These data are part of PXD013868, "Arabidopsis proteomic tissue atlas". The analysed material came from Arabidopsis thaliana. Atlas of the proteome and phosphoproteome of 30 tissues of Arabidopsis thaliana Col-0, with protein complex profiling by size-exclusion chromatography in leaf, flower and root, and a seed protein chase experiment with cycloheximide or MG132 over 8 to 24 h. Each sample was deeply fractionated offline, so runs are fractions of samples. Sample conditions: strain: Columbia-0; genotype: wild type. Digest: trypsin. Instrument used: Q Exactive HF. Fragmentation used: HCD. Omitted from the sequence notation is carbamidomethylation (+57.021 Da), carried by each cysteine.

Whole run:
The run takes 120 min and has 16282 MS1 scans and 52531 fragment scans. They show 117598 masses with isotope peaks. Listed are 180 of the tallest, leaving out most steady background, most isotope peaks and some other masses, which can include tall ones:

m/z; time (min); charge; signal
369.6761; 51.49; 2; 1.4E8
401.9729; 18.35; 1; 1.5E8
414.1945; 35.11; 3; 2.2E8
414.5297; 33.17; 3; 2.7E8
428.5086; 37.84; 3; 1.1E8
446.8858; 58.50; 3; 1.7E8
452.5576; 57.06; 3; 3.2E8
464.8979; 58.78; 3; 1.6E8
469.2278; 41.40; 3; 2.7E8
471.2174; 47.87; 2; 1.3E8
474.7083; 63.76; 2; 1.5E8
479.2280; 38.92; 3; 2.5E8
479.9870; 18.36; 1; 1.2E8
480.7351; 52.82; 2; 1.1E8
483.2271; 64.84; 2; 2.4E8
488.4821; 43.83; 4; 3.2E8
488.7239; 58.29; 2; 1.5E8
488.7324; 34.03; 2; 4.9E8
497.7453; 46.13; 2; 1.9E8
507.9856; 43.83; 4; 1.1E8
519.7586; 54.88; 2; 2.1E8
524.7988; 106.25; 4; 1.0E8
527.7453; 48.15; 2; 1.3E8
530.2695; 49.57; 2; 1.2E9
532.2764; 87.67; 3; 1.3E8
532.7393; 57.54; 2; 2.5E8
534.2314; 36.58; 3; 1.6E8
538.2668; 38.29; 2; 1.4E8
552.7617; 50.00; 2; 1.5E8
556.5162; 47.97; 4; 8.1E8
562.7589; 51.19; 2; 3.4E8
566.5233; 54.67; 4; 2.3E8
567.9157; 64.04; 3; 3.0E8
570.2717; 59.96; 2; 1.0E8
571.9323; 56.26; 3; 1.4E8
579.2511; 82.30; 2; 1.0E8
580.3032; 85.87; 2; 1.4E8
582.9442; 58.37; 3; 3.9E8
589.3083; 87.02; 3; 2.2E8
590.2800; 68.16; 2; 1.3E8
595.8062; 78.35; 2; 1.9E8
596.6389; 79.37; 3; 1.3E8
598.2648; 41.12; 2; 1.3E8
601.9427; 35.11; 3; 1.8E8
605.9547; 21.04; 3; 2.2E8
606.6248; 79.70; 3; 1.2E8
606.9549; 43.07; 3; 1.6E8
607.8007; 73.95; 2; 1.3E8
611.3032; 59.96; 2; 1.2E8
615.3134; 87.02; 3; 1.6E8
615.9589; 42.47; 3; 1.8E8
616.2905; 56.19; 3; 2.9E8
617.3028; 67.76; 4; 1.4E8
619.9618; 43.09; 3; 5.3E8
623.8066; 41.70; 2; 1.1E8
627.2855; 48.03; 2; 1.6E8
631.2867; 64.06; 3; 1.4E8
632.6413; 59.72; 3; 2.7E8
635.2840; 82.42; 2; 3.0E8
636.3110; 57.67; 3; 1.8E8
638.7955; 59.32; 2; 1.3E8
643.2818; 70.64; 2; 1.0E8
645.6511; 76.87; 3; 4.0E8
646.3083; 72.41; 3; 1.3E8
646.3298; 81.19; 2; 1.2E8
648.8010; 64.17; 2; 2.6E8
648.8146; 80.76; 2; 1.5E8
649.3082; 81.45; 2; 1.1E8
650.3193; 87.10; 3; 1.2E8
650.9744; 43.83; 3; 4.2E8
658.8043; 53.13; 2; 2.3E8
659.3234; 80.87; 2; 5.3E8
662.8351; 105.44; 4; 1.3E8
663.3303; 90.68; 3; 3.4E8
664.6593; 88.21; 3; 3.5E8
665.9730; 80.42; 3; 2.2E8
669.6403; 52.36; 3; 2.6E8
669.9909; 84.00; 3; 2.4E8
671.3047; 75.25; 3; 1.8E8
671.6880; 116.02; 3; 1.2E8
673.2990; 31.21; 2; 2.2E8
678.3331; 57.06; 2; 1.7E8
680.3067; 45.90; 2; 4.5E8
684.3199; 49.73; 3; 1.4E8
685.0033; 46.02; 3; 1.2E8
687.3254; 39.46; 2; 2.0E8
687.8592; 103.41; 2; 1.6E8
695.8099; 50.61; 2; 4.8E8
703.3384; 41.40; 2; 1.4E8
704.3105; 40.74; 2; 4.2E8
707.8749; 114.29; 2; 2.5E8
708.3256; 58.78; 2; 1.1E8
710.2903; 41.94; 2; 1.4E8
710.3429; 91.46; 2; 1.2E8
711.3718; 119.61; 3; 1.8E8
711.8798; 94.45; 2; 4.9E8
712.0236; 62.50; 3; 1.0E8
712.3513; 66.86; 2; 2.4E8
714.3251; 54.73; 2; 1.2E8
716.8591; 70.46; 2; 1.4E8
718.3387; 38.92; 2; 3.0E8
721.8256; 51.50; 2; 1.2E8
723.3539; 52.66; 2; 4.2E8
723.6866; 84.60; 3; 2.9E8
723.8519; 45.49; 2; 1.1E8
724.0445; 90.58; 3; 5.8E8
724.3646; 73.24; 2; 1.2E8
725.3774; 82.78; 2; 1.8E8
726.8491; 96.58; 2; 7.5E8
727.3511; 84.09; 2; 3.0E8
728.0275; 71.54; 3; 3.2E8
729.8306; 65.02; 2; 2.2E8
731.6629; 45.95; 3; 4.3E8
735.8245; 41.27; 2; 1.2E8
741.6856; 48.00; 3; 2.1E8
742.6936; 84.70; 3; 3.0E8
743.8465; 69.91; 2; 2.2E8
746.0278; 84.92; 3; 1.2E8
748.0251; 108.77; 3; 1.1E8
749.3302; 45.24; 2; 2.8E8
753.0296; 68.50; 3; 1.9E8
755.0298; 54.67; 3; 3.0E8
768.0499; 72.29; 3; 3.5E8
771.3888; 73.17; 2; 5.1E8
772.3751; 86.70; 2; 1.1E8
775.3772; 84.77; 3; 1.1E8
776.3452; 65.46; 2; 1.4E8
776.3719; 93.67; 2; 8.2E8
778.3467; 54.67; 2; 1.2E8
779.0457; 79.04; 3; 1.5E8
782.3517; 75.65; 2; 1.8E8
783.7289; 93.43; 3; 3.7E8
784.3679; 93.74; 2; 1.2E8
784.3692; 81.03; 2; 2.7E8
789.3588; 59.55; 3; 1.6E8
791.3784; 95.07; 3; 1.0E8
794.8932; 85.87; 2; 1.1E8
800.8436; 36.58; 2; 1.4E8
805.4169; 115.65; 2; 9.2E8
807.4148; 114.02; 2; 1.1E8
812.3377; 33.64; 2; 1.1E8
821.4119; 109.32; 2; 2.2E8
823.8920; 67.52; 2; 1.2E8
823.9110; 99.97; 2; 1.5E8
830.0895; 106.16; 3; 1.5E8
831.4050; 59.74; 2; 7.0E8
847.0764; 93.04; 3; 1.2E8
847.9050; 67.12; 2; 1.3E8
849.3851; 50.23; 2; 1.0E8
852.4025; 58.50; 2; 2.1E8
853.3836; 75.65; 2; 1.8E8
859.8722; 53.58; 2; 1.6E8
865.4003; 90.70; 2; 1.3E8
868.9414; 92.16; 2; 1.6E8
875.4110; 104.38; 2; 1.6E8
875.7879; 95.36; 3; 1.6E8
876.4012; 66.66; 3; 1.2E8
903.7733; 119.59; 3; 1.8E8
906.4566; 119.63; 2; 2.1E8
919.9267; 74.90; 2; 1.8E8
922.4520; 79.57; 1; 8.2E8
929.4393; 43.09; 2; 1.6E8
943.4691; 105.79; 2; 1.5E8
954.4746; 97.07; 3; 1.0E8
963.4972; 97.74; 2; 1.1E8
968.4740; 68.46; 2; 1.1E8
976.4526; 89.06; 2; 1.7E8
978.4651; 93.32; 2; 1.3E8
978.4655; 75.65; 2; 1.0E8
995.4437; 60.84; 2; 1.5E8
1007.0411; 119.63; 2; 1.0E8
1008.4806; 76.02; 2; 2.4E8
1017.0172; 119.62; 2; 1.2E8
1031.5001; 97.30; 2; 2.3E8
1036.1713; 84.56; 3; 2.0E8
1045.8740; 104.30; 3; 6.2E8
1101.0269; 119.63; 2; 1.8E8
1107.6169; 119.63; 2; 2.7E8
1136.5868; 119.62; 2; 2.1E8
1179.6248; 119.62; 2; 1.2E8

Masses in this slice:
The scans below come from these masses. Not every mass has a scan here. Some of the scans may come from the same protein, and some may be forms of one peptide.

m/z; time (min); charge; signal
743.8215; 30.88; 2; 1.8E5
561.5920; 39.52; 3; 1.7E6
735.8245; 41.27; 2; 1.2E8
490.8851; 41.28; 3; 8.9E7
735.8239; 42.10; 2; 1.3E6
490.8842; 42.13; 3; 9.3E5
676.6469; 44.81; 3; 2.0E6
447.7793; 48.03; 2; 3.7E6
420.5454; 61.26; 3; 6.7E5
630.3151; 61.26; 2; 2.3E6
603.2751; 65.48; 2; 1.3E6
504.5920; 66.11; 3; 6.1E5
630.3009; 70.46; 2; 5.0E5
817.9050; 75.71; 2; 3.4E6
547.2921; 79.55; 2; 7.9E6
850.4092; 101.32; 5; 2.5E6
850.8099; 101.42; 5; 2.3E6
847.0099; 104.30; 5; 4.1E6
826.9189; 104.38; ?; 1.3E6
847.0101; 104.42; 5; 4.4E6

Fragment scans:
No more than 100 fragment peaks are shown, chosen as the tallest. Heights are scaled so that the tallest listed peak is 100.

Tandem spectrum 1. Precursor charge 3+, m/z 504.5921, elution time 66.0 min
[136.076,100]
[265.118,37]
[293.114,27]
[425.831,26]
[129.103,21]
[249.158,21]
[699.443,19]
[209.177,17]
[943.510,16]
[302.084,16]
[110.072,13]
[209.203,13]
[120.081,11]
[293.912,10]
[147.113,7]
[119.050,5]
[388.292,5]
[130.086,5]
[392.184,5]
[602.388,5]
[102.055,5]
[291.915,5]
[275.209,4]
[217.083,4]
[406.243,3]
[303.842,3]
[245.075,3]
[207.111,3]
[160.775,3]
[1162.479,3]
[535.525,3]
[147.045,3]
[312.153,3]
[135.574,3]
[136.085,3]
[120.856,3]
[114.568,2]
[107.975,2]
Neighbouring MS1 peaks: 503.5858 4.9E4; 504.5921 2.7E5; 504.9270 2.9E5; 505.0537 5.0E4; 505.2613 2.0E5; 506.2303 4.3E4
Proposed peptide: unknown

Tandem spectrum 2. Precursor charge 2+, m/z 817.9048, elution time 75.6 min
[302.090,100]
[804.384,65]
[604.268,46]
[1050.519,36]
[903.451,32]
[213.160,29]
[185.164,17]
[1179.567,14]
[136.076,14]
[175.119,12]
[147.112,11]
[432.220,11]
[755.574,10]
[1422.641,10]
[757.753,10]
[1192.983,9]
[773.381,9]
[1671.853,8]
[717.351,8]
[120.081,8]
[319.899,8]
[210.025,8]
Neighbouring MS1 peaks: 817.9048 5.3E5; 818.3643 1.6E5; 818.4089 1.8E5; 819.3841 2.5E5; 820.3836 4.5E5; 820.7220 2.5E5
Proposed peptide: VLDQEFVSLGDEQR (confidence 99%)
Fragment ions:
imm F	120.081
y1	175.119
a2	185.164
b2	213.160
y3	432.220
y5	604.268
y6	717.351
y7	804.384
y8	903.451
y9	1050.519
y10	1179.567
y12	1422.641

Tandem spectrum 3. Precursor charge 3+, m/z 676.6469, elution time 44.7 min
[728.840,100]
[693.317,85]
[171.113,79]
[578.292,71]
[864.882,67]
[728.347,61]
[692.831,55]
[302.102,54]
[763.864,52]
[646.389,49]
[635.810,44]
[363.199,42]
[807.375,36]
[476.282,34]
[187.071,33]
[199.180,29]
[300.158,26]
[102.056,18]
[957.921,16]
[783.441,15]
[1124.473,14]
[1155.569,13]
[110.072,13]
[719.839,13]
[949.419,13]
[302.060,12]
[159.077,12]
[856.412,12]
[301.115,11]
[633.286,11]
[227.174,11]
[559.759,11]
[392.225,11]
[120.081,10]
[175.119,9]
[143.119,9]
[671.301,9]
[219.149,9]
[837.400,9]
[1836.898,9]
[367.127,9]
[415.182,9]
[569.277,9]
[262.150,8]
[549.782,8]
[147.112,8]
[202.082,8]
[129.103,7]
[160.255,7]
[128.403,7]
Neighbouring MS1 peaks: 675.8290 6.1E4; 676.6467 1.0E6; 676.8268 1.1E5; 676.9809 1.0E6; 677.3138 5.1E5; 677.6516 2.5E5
Proposed peptide: LGEN(deam)SAANDGGEEHGIITSR (confidence 99%)
Fragment ions:
imm E	102.056
imm H	110.072
a2	143.119
internal SA	159.077
b2	171.113
y1	175.119
internal GE	187.071
internal II-CO	199.180
internal II	227.174
y2	262.150
b3	300.158
internal AND	301.115
y3	363.199
y7^2	392.225
b4	415.182
y4	476.282
y10^2	549.782
y11-H2O^2	569.277
y11^2	578.292
y12^2	635.810
y6	646.389
y13^2	692.831
y14-NH3^2	719.839
y14^2	728.347
y15^2	763.864
y7	783.441
y16^2	807.375
y17^2	864.882
y19-NH3^2	949.419
y19^2	957.921
y11	1155.569

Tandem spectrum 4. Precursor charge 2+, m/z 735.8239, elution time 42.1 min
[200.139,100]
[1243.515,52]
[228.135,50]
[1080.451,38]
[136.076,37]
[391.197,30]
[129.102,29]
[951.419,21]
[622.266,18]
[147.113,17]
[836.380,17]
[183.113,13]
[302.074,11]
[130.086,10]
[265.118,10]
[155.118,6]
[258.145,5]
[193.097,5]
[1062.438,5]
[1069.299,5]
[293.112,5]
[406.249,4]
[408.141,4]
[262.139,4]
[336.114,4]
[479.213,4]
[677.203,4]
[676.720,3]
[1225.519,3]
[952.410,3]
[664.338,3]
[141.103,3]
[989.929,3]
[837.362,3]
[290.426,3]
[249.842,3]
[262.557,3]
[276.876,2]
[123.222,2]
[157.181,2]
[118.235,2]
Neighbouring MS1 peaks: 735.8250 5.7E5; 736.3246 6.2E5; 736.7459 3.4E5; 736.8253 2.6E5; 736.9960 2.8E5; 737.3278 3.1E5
Proposed peptide: NLYEDGDEEMKK (confidence 99%)
Fragment ions:
y1-H2O	129.102
y1-NH3	130.086
imm Y	136.076
y1	147.113
a2	200.139
b2	228.135
internal YE-CO	265.118
internal YE	293.112
b3	391.197
y3	406.249
internal YED	408.141
y10^2	622.266
y5	664.338
y7	836.380
y8	951.419
y9-H2O	1062.438
y9	1080.451
y10-H2O	1225.519
y10	1243.515

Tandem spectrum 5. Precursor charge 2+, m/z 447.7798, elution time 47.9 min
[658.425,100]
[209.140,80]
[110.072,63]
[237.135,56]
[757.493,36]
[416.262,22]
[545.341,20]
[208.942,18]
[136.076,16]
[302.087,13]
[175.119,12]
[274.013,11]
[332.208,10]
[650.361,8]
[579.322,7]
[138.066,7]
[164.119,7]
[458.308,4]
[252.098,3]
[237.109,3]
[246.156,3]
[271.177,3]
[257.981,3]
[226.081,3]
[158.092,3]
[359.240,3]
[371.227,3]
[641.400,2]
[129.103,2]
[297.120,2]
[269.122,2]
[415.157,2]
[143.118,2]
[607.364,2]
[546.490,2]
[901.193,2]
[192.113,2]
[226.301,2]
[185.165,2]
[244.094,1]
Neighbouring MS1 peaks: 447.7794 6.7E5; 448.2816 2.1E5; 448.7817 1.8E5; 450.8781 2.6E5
Proposed peptide: HVISGILR (confidence 85%); HVLSGLIR (confidence 10%)
The I/L forms fit the peaks equally well.
Fragment ions (first sequence):
imm H	110.072
y1-NH3	158.092
y1	175.119
a2	209.140
b2	237.135
y2-NH3	271.177
b3-H2O	332.208
internal ISGI	371.227
y4	458.308
y5	545.341
y6-NH3	641.400
y6	658.425
y7	757.493

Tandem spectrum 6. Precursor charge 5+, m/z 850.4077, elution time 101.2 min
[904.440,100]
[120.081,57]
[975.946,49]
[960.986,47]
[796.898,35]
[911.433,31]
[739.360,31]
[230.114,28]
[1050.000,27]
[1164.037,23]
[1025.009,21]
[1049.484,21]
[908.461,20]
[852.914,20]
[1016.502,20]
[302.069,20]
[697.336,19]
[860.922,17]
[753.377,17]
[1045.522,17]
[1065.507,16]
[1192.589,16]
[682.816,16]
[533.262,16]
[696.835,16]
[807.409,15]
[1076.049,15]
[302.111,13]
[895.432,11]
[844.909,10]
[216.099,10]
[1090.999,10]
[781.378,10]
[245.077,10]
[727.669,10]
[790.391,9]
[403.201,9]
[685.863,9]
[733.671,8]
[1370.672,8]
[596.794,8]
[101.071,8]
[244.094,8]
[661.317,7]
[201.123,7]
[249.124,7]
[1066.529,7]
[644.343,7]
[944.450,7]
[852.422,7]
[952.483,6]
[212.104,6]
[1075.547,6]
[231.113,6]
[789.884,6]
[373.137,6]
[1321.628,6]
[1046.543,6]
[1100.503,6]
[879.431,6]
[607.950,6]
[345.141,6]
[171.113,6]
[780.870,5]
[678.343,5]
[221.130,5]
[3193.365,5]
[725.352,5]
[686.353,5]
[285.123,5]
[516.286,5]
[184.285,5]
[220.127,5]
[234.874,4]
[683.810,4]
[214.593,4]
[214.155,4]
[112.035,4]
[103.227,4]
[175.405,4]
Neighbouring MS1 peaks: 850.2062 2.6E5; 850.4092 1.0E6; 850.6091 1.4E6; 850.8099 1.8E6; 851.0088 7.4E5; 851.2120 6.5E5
Proposed peptide: ISTLHHQTM(ox)PSDLTQDEFTQLSQSIAEFHTYQLGNGR picked at isotope +1 (confidence 98%)
Fragment ions:
imm Q	101.071
imm F	120.081
internal LG	171.113
b2	201.123
internal QT-H2O	212.104
internal SQ	216.099
internal FT-CO	221.130
internal QT	230.114
internal FT-H2O	231.113
internal QD	244.094
internal DE	245.077
internal FT	249.124
internal TQD	345.141
internal QDE	373.137
y4	403.201
y5	516.286
b9^2	533.262
y10^2	596.794
b16^3	607.950
y6	644.343
y11^2	661.317
b12^2	682.816
y12^2	696.835
y12^2 isotope	697.336
b19^3	733.671
b13^2	739.360
y13^2	753.377
b14-H2O^2	780.870
b14-NH3^2	781.378
b14^2	789.884
y7-NH3	790.391
y14^2	796.898
y7	807.409
b15-H2O^2	844.909
y15-NH3^2	852.422
y15^2	860.922
y16-H2O^2	895.432
y16^2	904.440
y8	908.461
b16^2	911.433
y17-NH3^2	952.483
y17^2	960.986
b17^2	975.946
y18-NH3^2	1016.502
y18^2	1025.009
y9	1045.522
b18^2	1049.484
b9	1065.507
y19-H2O^2	1066.529
y19^2	1075.547
y19^2 isotope	1076.049
b19-H2O^2	1090.999
b20^2	1164.037
y10	1192.589
y11	1321.628

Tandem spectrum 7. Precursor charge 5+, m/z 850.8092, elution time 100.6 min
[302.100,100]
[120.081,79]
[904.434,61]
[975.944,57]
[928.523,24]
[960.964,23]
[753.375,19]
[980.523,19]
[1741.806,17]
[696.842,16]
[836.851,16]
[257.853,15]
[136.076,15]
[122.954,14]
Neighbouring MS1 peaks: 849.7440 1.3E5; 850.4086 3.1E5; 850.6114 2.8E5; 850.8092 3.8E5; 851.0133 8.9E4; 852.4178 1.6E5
Proposed peptide: ISTLHHQTM(ox)PSDLTQDEFTQLSQSIAEFHTYQLGNGR picked at isotope +3 (confidence 55%)
Fragment ions:
imm F	120.081
imm Y	136.076
y12^2	696.842
y13^2	753.375
y16^2	904.434
y17^2	960.964
b17^2	975.944

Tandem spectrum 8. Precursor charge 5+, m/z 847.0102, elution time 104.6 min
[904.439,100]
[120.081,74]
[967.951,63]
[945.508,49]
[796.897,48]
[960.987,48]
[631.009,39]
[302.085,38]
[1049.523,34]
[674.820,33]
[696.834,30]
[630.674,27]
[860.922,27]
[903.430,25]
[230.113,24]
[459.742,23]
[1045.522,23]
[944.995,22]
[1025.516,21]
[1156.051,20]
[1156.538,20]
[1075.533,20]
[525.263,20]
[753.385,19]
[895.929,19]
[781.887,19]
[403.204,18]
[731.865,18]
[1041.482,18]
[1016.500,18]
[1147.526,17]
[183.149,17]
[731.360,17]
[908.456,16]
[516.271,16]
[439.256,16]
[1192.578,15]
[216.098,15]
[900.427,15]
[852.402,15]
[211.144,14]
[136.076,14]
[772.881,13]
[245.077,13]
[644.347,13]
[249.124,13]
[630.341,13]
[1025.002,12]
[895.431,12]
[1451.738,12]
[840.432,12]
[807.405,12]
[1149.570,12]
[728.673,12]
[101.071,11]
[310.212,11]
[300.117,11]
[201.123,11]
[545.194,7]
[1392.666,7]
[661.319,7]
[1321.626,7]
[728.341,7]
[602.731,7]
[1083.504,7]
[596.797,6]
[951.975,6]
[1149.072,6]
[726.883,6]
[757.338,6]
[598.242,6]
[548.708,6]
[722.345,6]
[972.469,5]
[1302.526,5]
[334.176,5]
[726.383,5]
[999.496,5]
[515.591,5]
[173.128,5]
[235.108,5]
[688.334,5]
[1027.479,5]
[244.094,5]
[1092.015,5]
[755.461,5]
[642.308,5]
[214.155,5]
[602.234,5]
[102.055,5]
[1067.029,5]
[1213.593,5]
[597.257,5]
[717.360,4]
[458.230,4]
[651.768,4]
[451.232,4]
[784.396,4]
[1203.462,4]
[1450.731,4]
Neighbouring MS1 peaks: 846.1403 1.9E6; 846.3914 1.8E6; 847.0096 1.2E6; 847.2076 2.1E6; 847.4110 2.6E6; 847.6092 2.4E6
Proposed peptide: ISTLHHQTMPSDLTQDEFTQLSQSIAEFHTYQLGNGR (confidence 99%)
Fragment ions:
imm Q	101.071
imm E	102.055
imm F	120.081
imm Y	136.076
a2	173.128
b2	201.123
internal SQ	216.098
internal QT	230.113
internal QD	244.094
internal DE	245.077
internal FT	249.124
internal PSD	300.117
y4	403.204
b8-NH3^2	451.232
b8^2	459.742
internal LHHQ	516.271
b9^2	525.263
y10^2	596.797
internal PSDLTQ	642.308
y6	644.347
y11^2	661.319
b12^2	674.820
y12^2	696.834
y19^3	717.360
b19^3	728.341
b19^3 isotope	728.673
b13^2	731.360
b13^2 isotope	731.865
y13^2	753.385
b14-H2O^2	772.881
b14^2	781.887
y14^2	796.897
y7	807.405
y15-NH3^2	852.402
y15^2	860.922
y16-H2O^2	895.431
y16-NH3^2	895.929
b16^2	903.430
y16^2	904.439
y8	908.456
y17-H2O^2	951.975
y17^2	960.987
b17^2	967.951
y18-NH3^2	1016.500
y18^2	1025.002
b18^2	1041.482
y9	1045.522
b9	1049.523
y19-NH3^2	1067.029
y19^2	1075.533
b19-NH3^2	1083.504
b19^2	1092.015
b20-NH3^2	1147.526
y20^2	1149.072
y20^2 isotope	1149.570
b20^2	1156.051
y10	1192.578
y21^2	1213.593
y11	1321.626
y12	1392.666

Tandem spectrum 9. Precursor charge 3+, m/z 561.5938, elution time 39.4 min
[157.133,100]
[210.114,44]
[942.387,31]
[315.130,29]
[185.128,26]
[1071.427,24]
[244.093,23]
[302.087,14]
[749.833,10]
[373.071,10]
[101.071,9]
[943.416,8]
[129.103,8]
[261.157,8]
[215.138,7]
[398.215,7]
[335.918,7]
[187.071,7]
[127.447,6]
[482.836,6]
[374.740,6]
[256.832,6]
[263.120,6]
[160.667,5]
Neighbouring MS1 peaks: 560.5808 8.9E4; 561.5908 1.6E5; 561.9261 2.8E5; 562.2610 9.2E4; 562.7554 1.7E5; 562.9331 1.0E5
Proposed peptide: AIADQLEGNEDEHNK (confidence 90%)
Fragment ions:
imm Q	101.071
y1-H2O	129.103
a2	157.133
b2	185.128
internal AD	187.071
internal DQ	244.093
y2	261.157
internal ADQ	315.130
y3	398.215
y13^2	749.833
y8	942.387
y9	1071.427

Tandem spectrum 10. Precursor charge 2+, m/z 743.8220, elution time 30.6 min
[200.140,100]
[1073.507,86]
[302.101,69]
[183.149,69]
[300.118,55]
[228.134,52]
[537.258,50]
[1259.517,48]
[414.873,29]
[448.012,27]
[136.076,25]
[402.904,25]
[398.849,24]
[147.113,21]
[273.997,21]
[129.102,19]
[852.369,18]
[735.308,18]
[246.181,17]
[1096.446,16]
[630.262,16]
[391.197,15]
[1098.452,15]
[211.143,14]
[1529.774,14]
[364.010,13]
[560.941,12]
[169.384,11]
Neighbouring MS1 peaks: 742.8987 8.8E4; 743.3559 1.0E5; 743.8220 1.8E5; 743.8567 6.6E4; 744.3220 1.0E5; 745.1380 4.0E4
Compared with scan 4, the neutral mass is about 16.00 Da heavier. The peaks in common include scan 4's b2, b3 and y1. Shifted by that mass, divided by the ion's charge: that scan's y7 to 852.369, y9 to 1096.446, y10 to 1259.517, y10^2 to 630.262.
Proposed peptide: NLYEDGDEEM(ox)KK (confidence 90%)
Fragment ions:
y1-H2O	129.102
imm Y	136.076
y1	147.113
a2	200.140
b2	228.134
internal EDG	302.101
b3	391.197
y10^2	630.262
p-NH3^2	735.308
y7	852.369
y9	1096.446
y10	1259.517

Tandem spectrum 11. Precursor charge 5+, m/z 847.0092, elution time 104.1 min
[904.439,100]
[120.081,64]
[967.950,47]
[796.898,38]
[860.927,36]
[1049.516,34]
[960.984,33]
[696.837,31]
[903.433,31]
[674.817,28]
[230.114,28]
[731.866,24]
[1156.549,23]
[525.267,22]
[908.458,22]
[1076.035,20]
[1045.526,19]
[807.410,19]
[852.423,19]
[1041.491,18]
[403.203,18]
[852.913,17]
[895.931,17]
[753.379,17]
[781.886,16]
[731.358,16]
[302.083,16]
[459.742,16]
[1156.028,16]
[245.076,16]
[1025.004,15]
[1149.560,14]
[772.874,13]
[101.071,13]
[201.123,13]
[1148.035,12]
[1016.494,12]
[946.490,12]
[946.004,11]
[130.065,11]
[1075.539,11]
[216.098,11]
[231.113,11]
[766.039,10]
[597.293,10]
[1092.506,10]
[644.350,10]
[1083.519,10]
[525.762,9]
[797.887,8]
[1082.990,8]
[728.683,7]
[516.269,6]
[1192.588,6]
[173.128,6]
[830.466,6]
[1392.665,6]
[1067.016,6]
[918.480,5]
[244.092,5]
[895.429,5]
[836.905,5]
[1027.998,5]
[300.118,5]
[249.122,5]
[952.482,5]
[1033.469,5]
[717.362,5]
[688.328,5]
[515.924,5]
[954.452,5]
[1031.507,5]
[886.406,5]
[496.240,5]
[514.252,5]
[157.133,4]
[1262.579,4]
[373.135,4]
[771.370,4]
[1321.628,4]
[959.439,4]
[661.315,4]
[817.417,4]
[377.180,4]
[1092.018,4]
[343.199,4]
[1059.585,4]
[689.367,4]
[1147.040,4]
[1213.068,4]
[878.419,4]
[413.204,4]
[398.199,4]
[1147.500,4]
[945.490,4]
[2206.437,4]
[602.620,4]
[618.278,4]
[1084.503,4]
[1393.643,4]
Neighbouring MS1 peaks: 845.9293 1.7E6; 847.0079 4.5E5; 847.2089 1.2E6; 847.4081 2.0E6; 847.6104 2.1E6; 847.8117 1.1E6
The same precursor as scan 8. Shared peaks include that scan's y13^2, y14^2, y15^2, y16^2, y17^2, y18^2, y19^2 and y19^3.
Proposed peptide: ISTLHHQTMPSDLTQDEFTQLSQSIAEFHTYQLGNGR (confidence 99%)
Fragment ions:
imm Q	101.071
imm F	120.081
a2	173.128
b2	201.123
internal SQ	216.098
internal QT	230.114
internal FT-H2O	231.113
internal QD	244.092
internal DE	245.076
internal FT	249.122
internal PSD	300.118
internal LTQ	343.199
internal QDE	373.135
internal FTQ	377.180
y10^3	398.199
y4	403.203
internal PSDL	413.204
b8^2	459.742
y9-H2O^2	514.252
internal LHHQ	516.269
b9^2	525.267
b16^3	602.620
y6	644.350
y11^2	661.315
b12^2	674.817
y12-NH3^2	688.328
b6	689.367
y12^2	696.837
y19^3	717.362
b13^2	731.358
b13^2 isotope	731.866
y13^2	753.379
b14-H2O^2	772.874
b14^2	781.886
y14^2	796.898
y7	807.410
b7	817.417
b15-H2O^2	836.905
y15-NH3^2	852.423
y15^2	860.927
y16-H2O^2	895.429
y16-NH3^2	895.931
b16^2	903.433
y16^2	904.439
y8	908.458
b8	918.480
y17-NH3^2	952.482
b17-NH3^2	959.439
y17^2	960.984
b17^2	967.950
y18-NH3^2	1016.494
y18^2	1025.004
b9-H2O	1031.507
b18^2	1041.491
y9	1045.526
b9	1049.516
y19-NH3^2	1067.016
y19^2	1075.539
y19^2 isotope	1076.035
b19-H2O^2	1082.990
b19^2	1092.018
b20-H2O^2	1147.040
b20^2	1156.028
y10	1192.588
y22-NH3^2	1262.579
y11	1321.628
y12	1392.665

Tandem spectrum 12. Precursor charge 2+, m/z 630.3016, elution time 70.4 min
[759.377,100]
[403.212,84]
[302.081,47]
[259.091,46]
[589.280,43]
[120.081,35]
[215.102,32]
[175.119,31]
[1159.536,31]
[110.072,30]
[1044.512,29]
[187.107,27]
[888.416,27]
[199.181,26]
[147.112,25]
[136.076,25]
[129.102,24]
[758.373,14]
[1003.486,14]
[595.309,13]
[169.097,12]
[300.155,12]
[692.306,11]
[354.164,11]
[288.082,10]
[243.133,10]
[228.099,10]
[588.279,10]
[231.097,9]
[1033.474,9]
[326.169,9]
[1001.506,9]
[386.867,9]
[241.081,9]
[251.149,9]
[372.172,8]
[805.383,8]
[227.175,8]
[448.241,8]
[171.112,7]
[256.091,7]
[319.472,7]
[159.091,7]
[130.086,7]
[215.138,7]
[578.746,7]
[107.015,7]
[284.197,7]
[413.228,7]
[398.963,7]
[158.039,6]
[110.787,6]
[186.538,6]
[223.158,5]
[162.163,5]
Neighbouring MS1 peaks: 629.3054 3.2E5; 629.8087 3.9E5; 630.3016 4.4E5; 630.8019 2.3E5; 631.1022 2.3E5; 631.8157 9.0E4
Proposed peptide: EELEGLADPMR (confidence 99%)
Fragment ions:
y1	175.119
a2	231.097
b2-H2O	241.081
b2	259.091
internal LEG	300.155
b3-H2O	354.164
b3	372.172
y3	403.212
y5	589.280
y7	759.377
y8	888.416
y9	1001.506

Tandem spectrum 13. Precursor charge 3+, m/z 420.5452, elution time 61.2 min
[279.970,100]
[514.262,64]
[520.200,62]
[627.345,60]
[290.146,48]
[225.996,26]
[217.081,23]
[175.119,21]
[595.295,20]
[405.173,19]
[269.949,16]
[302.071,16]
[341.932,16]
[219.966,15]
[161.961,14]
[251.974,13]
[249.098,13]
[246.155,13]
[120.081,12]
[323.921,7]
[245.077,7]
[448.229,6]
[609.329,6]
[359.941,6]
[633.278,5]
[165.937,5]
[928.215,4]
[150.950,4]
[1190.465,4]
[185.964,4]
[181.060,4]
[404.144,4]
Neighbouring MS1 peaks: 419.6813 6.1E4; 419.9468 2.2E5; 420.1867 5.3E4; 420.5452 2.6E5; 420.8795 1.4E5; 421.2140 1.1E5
Proposed peptide: ERLDLLDDDR (confidence 99%)
Fragment ions:
y1	175.119
y2	290.146
y3	405.173
b4	514.262
y4	520.200
b5-H2O	609.329
b5	627.345
y5	633.278

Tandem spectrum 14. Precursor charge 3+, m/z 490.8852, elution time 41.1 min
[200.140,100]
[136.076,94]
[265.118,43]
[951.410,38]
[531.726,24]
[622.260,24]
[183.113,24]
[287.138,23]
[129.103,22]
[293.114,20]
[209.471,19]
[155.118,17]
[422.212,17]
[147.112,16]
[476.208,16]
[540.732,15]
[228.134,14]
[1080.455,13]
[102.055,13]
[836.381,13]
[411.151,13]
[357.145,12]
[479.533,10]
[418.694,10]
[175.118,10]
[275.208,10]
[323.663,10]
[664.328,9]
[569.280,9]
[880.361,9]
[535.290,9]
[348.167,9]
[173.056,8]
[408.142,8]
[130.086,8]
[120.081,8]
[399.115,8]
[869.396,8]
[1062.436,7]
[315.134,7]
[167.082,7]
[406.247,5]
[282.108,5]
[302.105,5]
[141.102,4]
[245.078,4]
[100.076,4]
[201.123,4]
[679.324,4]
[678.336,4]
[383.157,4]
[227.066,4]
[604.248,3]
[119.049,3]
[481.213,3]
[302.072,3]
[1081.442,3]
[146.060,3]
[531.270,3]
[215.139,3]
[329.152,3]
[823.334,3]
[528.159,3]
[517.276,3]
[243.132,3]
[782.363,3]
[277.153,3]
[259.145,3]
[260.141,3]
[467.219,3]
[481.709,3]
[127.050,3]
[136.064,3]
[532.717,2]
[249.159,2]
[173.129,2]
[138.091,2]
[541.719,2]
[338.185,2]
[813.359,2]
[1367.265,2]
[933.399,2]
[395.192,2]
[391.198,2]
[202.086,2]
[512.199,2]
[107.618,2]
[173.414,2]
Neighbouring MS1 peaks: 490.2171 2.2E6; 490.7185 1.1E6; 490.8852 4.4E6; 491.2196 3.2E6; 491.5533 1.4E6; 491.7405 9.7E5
The same neutral mass as scan 4, in a different charge state. The peaks in common include scan 4's b3, y1, y3, y5, y7, y8, y9 and y10^2.
Proposed peptide: NLYEDGDEEMKK (confidence 99%)
Fragment ions:
imm E	102.055
y1-H2O	129.103
y1-NH3	130.086
imm Y	136.076
y1	147.112
internal DG	173.056
a2	200.140
internal ED-H2O	227.066
b2	228.134
internal ED	245.078
internal LY-CO	249.159
y4-H2O^2	259.145
internal MK	260.141
internal YE-CO	265.118
y2	275.208
internal LY	277.153
internal YE	293.114
y5-H2O^2	323.663
b3	391.198
y3	406.247
internal YED	408.142
y7^2	418.694
y8^2	476.208
y4-H2O	517.276
y9-H2O^2	531.726
y4	535.290
y9^2	540.732
y10^2	622.260
y5	664.328
y7	836.381
y8-H2O	933.399
y8	951.410
y9-H2O	1062.436
y9	1080.455

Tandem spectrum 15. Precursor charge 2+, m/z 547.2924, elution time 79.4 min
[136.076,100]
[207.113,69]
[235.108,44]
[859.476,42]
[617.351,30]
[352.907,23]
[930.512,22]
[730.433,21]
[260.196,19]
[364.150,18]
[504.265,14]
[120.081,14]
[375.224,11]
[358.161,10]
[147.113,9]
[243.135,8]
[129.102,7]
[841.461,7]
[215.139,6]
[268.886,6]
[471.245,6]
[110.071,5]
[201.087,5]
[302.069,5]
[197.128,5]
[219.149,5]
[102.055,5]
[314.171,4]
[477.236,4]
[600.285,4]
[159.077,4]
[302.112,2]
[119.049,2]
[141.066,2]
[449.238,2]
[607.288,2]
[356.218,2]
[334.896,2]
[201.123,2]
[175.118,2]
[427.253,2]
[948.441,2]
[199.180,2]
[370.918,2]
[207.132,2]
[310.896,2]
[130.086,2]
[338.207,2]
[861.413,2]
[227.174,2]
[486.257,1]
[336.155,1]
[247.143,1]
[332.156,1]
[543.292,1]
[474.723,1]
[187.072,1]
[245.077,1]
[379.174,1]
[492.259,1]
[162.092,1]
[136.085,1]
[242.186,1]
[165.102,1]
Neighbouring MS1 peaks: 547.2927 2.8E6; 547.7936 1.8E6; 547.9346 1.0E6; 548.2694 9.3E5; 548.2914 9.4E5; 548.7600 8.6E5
Proposed peptide: YAEILEDLK (confidence 99%)
Fragment ions:
imm E	102.055
y1-H2O	129.102
y1-NH3	130.086
imm Y	136.076
y1	147.113
internal IL-CO	199.180
internal AE	201.087
a2	207.113
internal EI-CO	215.139
internal IL	227.174
b2	235.108
y2-H2O	242.186
internal EI	243.135
internal ED	245.077
y2	260.196
internal AEI	314.171
a3	336.155
internal EIL-H2O	338.207
internal EIL	356.218
internal LED	358.161
b3	364.150
y3	375.224
internal AEIL	427.253
a4	449.238
internal ILED	471.245
b4	477.236
y4-H2O	486.257
y4	504.265
y5	617.351
y6	730.433
y7-H2O	841.461
y7	859.476
y8	930.512

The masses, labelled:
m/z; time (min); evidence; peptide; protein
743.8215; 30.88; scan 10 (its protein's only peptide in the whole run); NLYEDGDEEM(ox)KK; Calcyclin-binding protein (F4I4Q9) (rests on one peptide)
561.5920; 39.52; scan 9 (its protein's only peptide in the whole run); AIADQLEGNEDEHNK; OTU7 (rests on one peptide)
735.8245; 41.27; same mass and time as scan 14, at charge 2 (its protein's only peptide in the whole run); NLYEDGDEEMKK; Calcyclin-binding protein (F4I4Q9) (rests on one peptide)
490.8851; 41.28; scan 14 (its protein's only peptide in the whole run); NLYEDGDEEMKK; Calcyclin-binding protein (F4I4Q9) (rests on one peptide)
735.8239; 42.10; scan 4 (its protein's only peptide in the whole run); NLYEDGDEEMKK; Calcyclin-binding protein (F4I4Q9) (rests on one peptide)
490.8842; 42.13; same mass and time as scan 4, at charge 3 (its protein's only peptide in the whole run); NLYEDGDEEMKK; Calcyclin-binding protein (F4I4Q9) (rests on one peptide)
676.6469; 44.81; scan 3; LGEN(deam)SAANDGGEEHGIITSR; LARP1A
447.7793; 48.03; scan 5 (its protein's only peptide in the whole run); HVISGILR; NCL (or a close relative) (rests on one peptide)
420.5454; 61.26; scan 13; ERLDLLDDDR; PYL1
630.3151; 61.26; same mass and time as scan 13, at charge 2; ERLDLLDDDR; PYL1
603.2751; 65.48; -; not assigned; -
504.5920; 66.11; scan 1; not assigned; -
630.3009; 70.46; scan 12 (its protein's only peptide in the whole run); EELEGLADPMR; hypothetical protein (A0A384LIF9) (rests on one peptide)
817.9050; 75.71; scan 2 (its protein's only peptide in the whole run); VLDQEFVSLGDEQR; UVH3 (rests on one peptide)
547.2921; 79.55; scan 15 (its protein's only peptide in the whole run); YAEILEDLK; Damage-control phosphatase ARMT1-like metal-binding domain-containing protein (A0A654FVS7) (rests on one peptide)
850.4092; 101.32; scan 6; ISTLHHQTM(ox)PSDLTQDEFTQLSQSIAEFHTYQLGNGR picked at isotope +1; PYL1
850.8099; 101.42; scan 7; ISTLHHQTM(ox)PSDLTQDEFTQLSQSIAEFHTYQLGNGR picked at isotope +3 (uncertain); PYL1, if the peptide is right
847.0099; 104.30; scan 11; ISTLHHQTMPSDLTQDEFTQLSQSIAEFHTYQLGNGR; PYL1
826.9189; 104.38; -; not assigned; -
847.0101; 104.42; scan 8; ISTLHHQTMPSDLTQDEFTQLSQSIAEFHTYQLGNGR; PYL1

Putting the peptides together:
- Scans 6, 8, 11 and 13: 2 peptides of Abscisic acid receptor PYL1 (PYL1, Q8VZS8). These scans cover residues 20-56 and 121-130 of its 221 residues. Scan 7 may belong here too.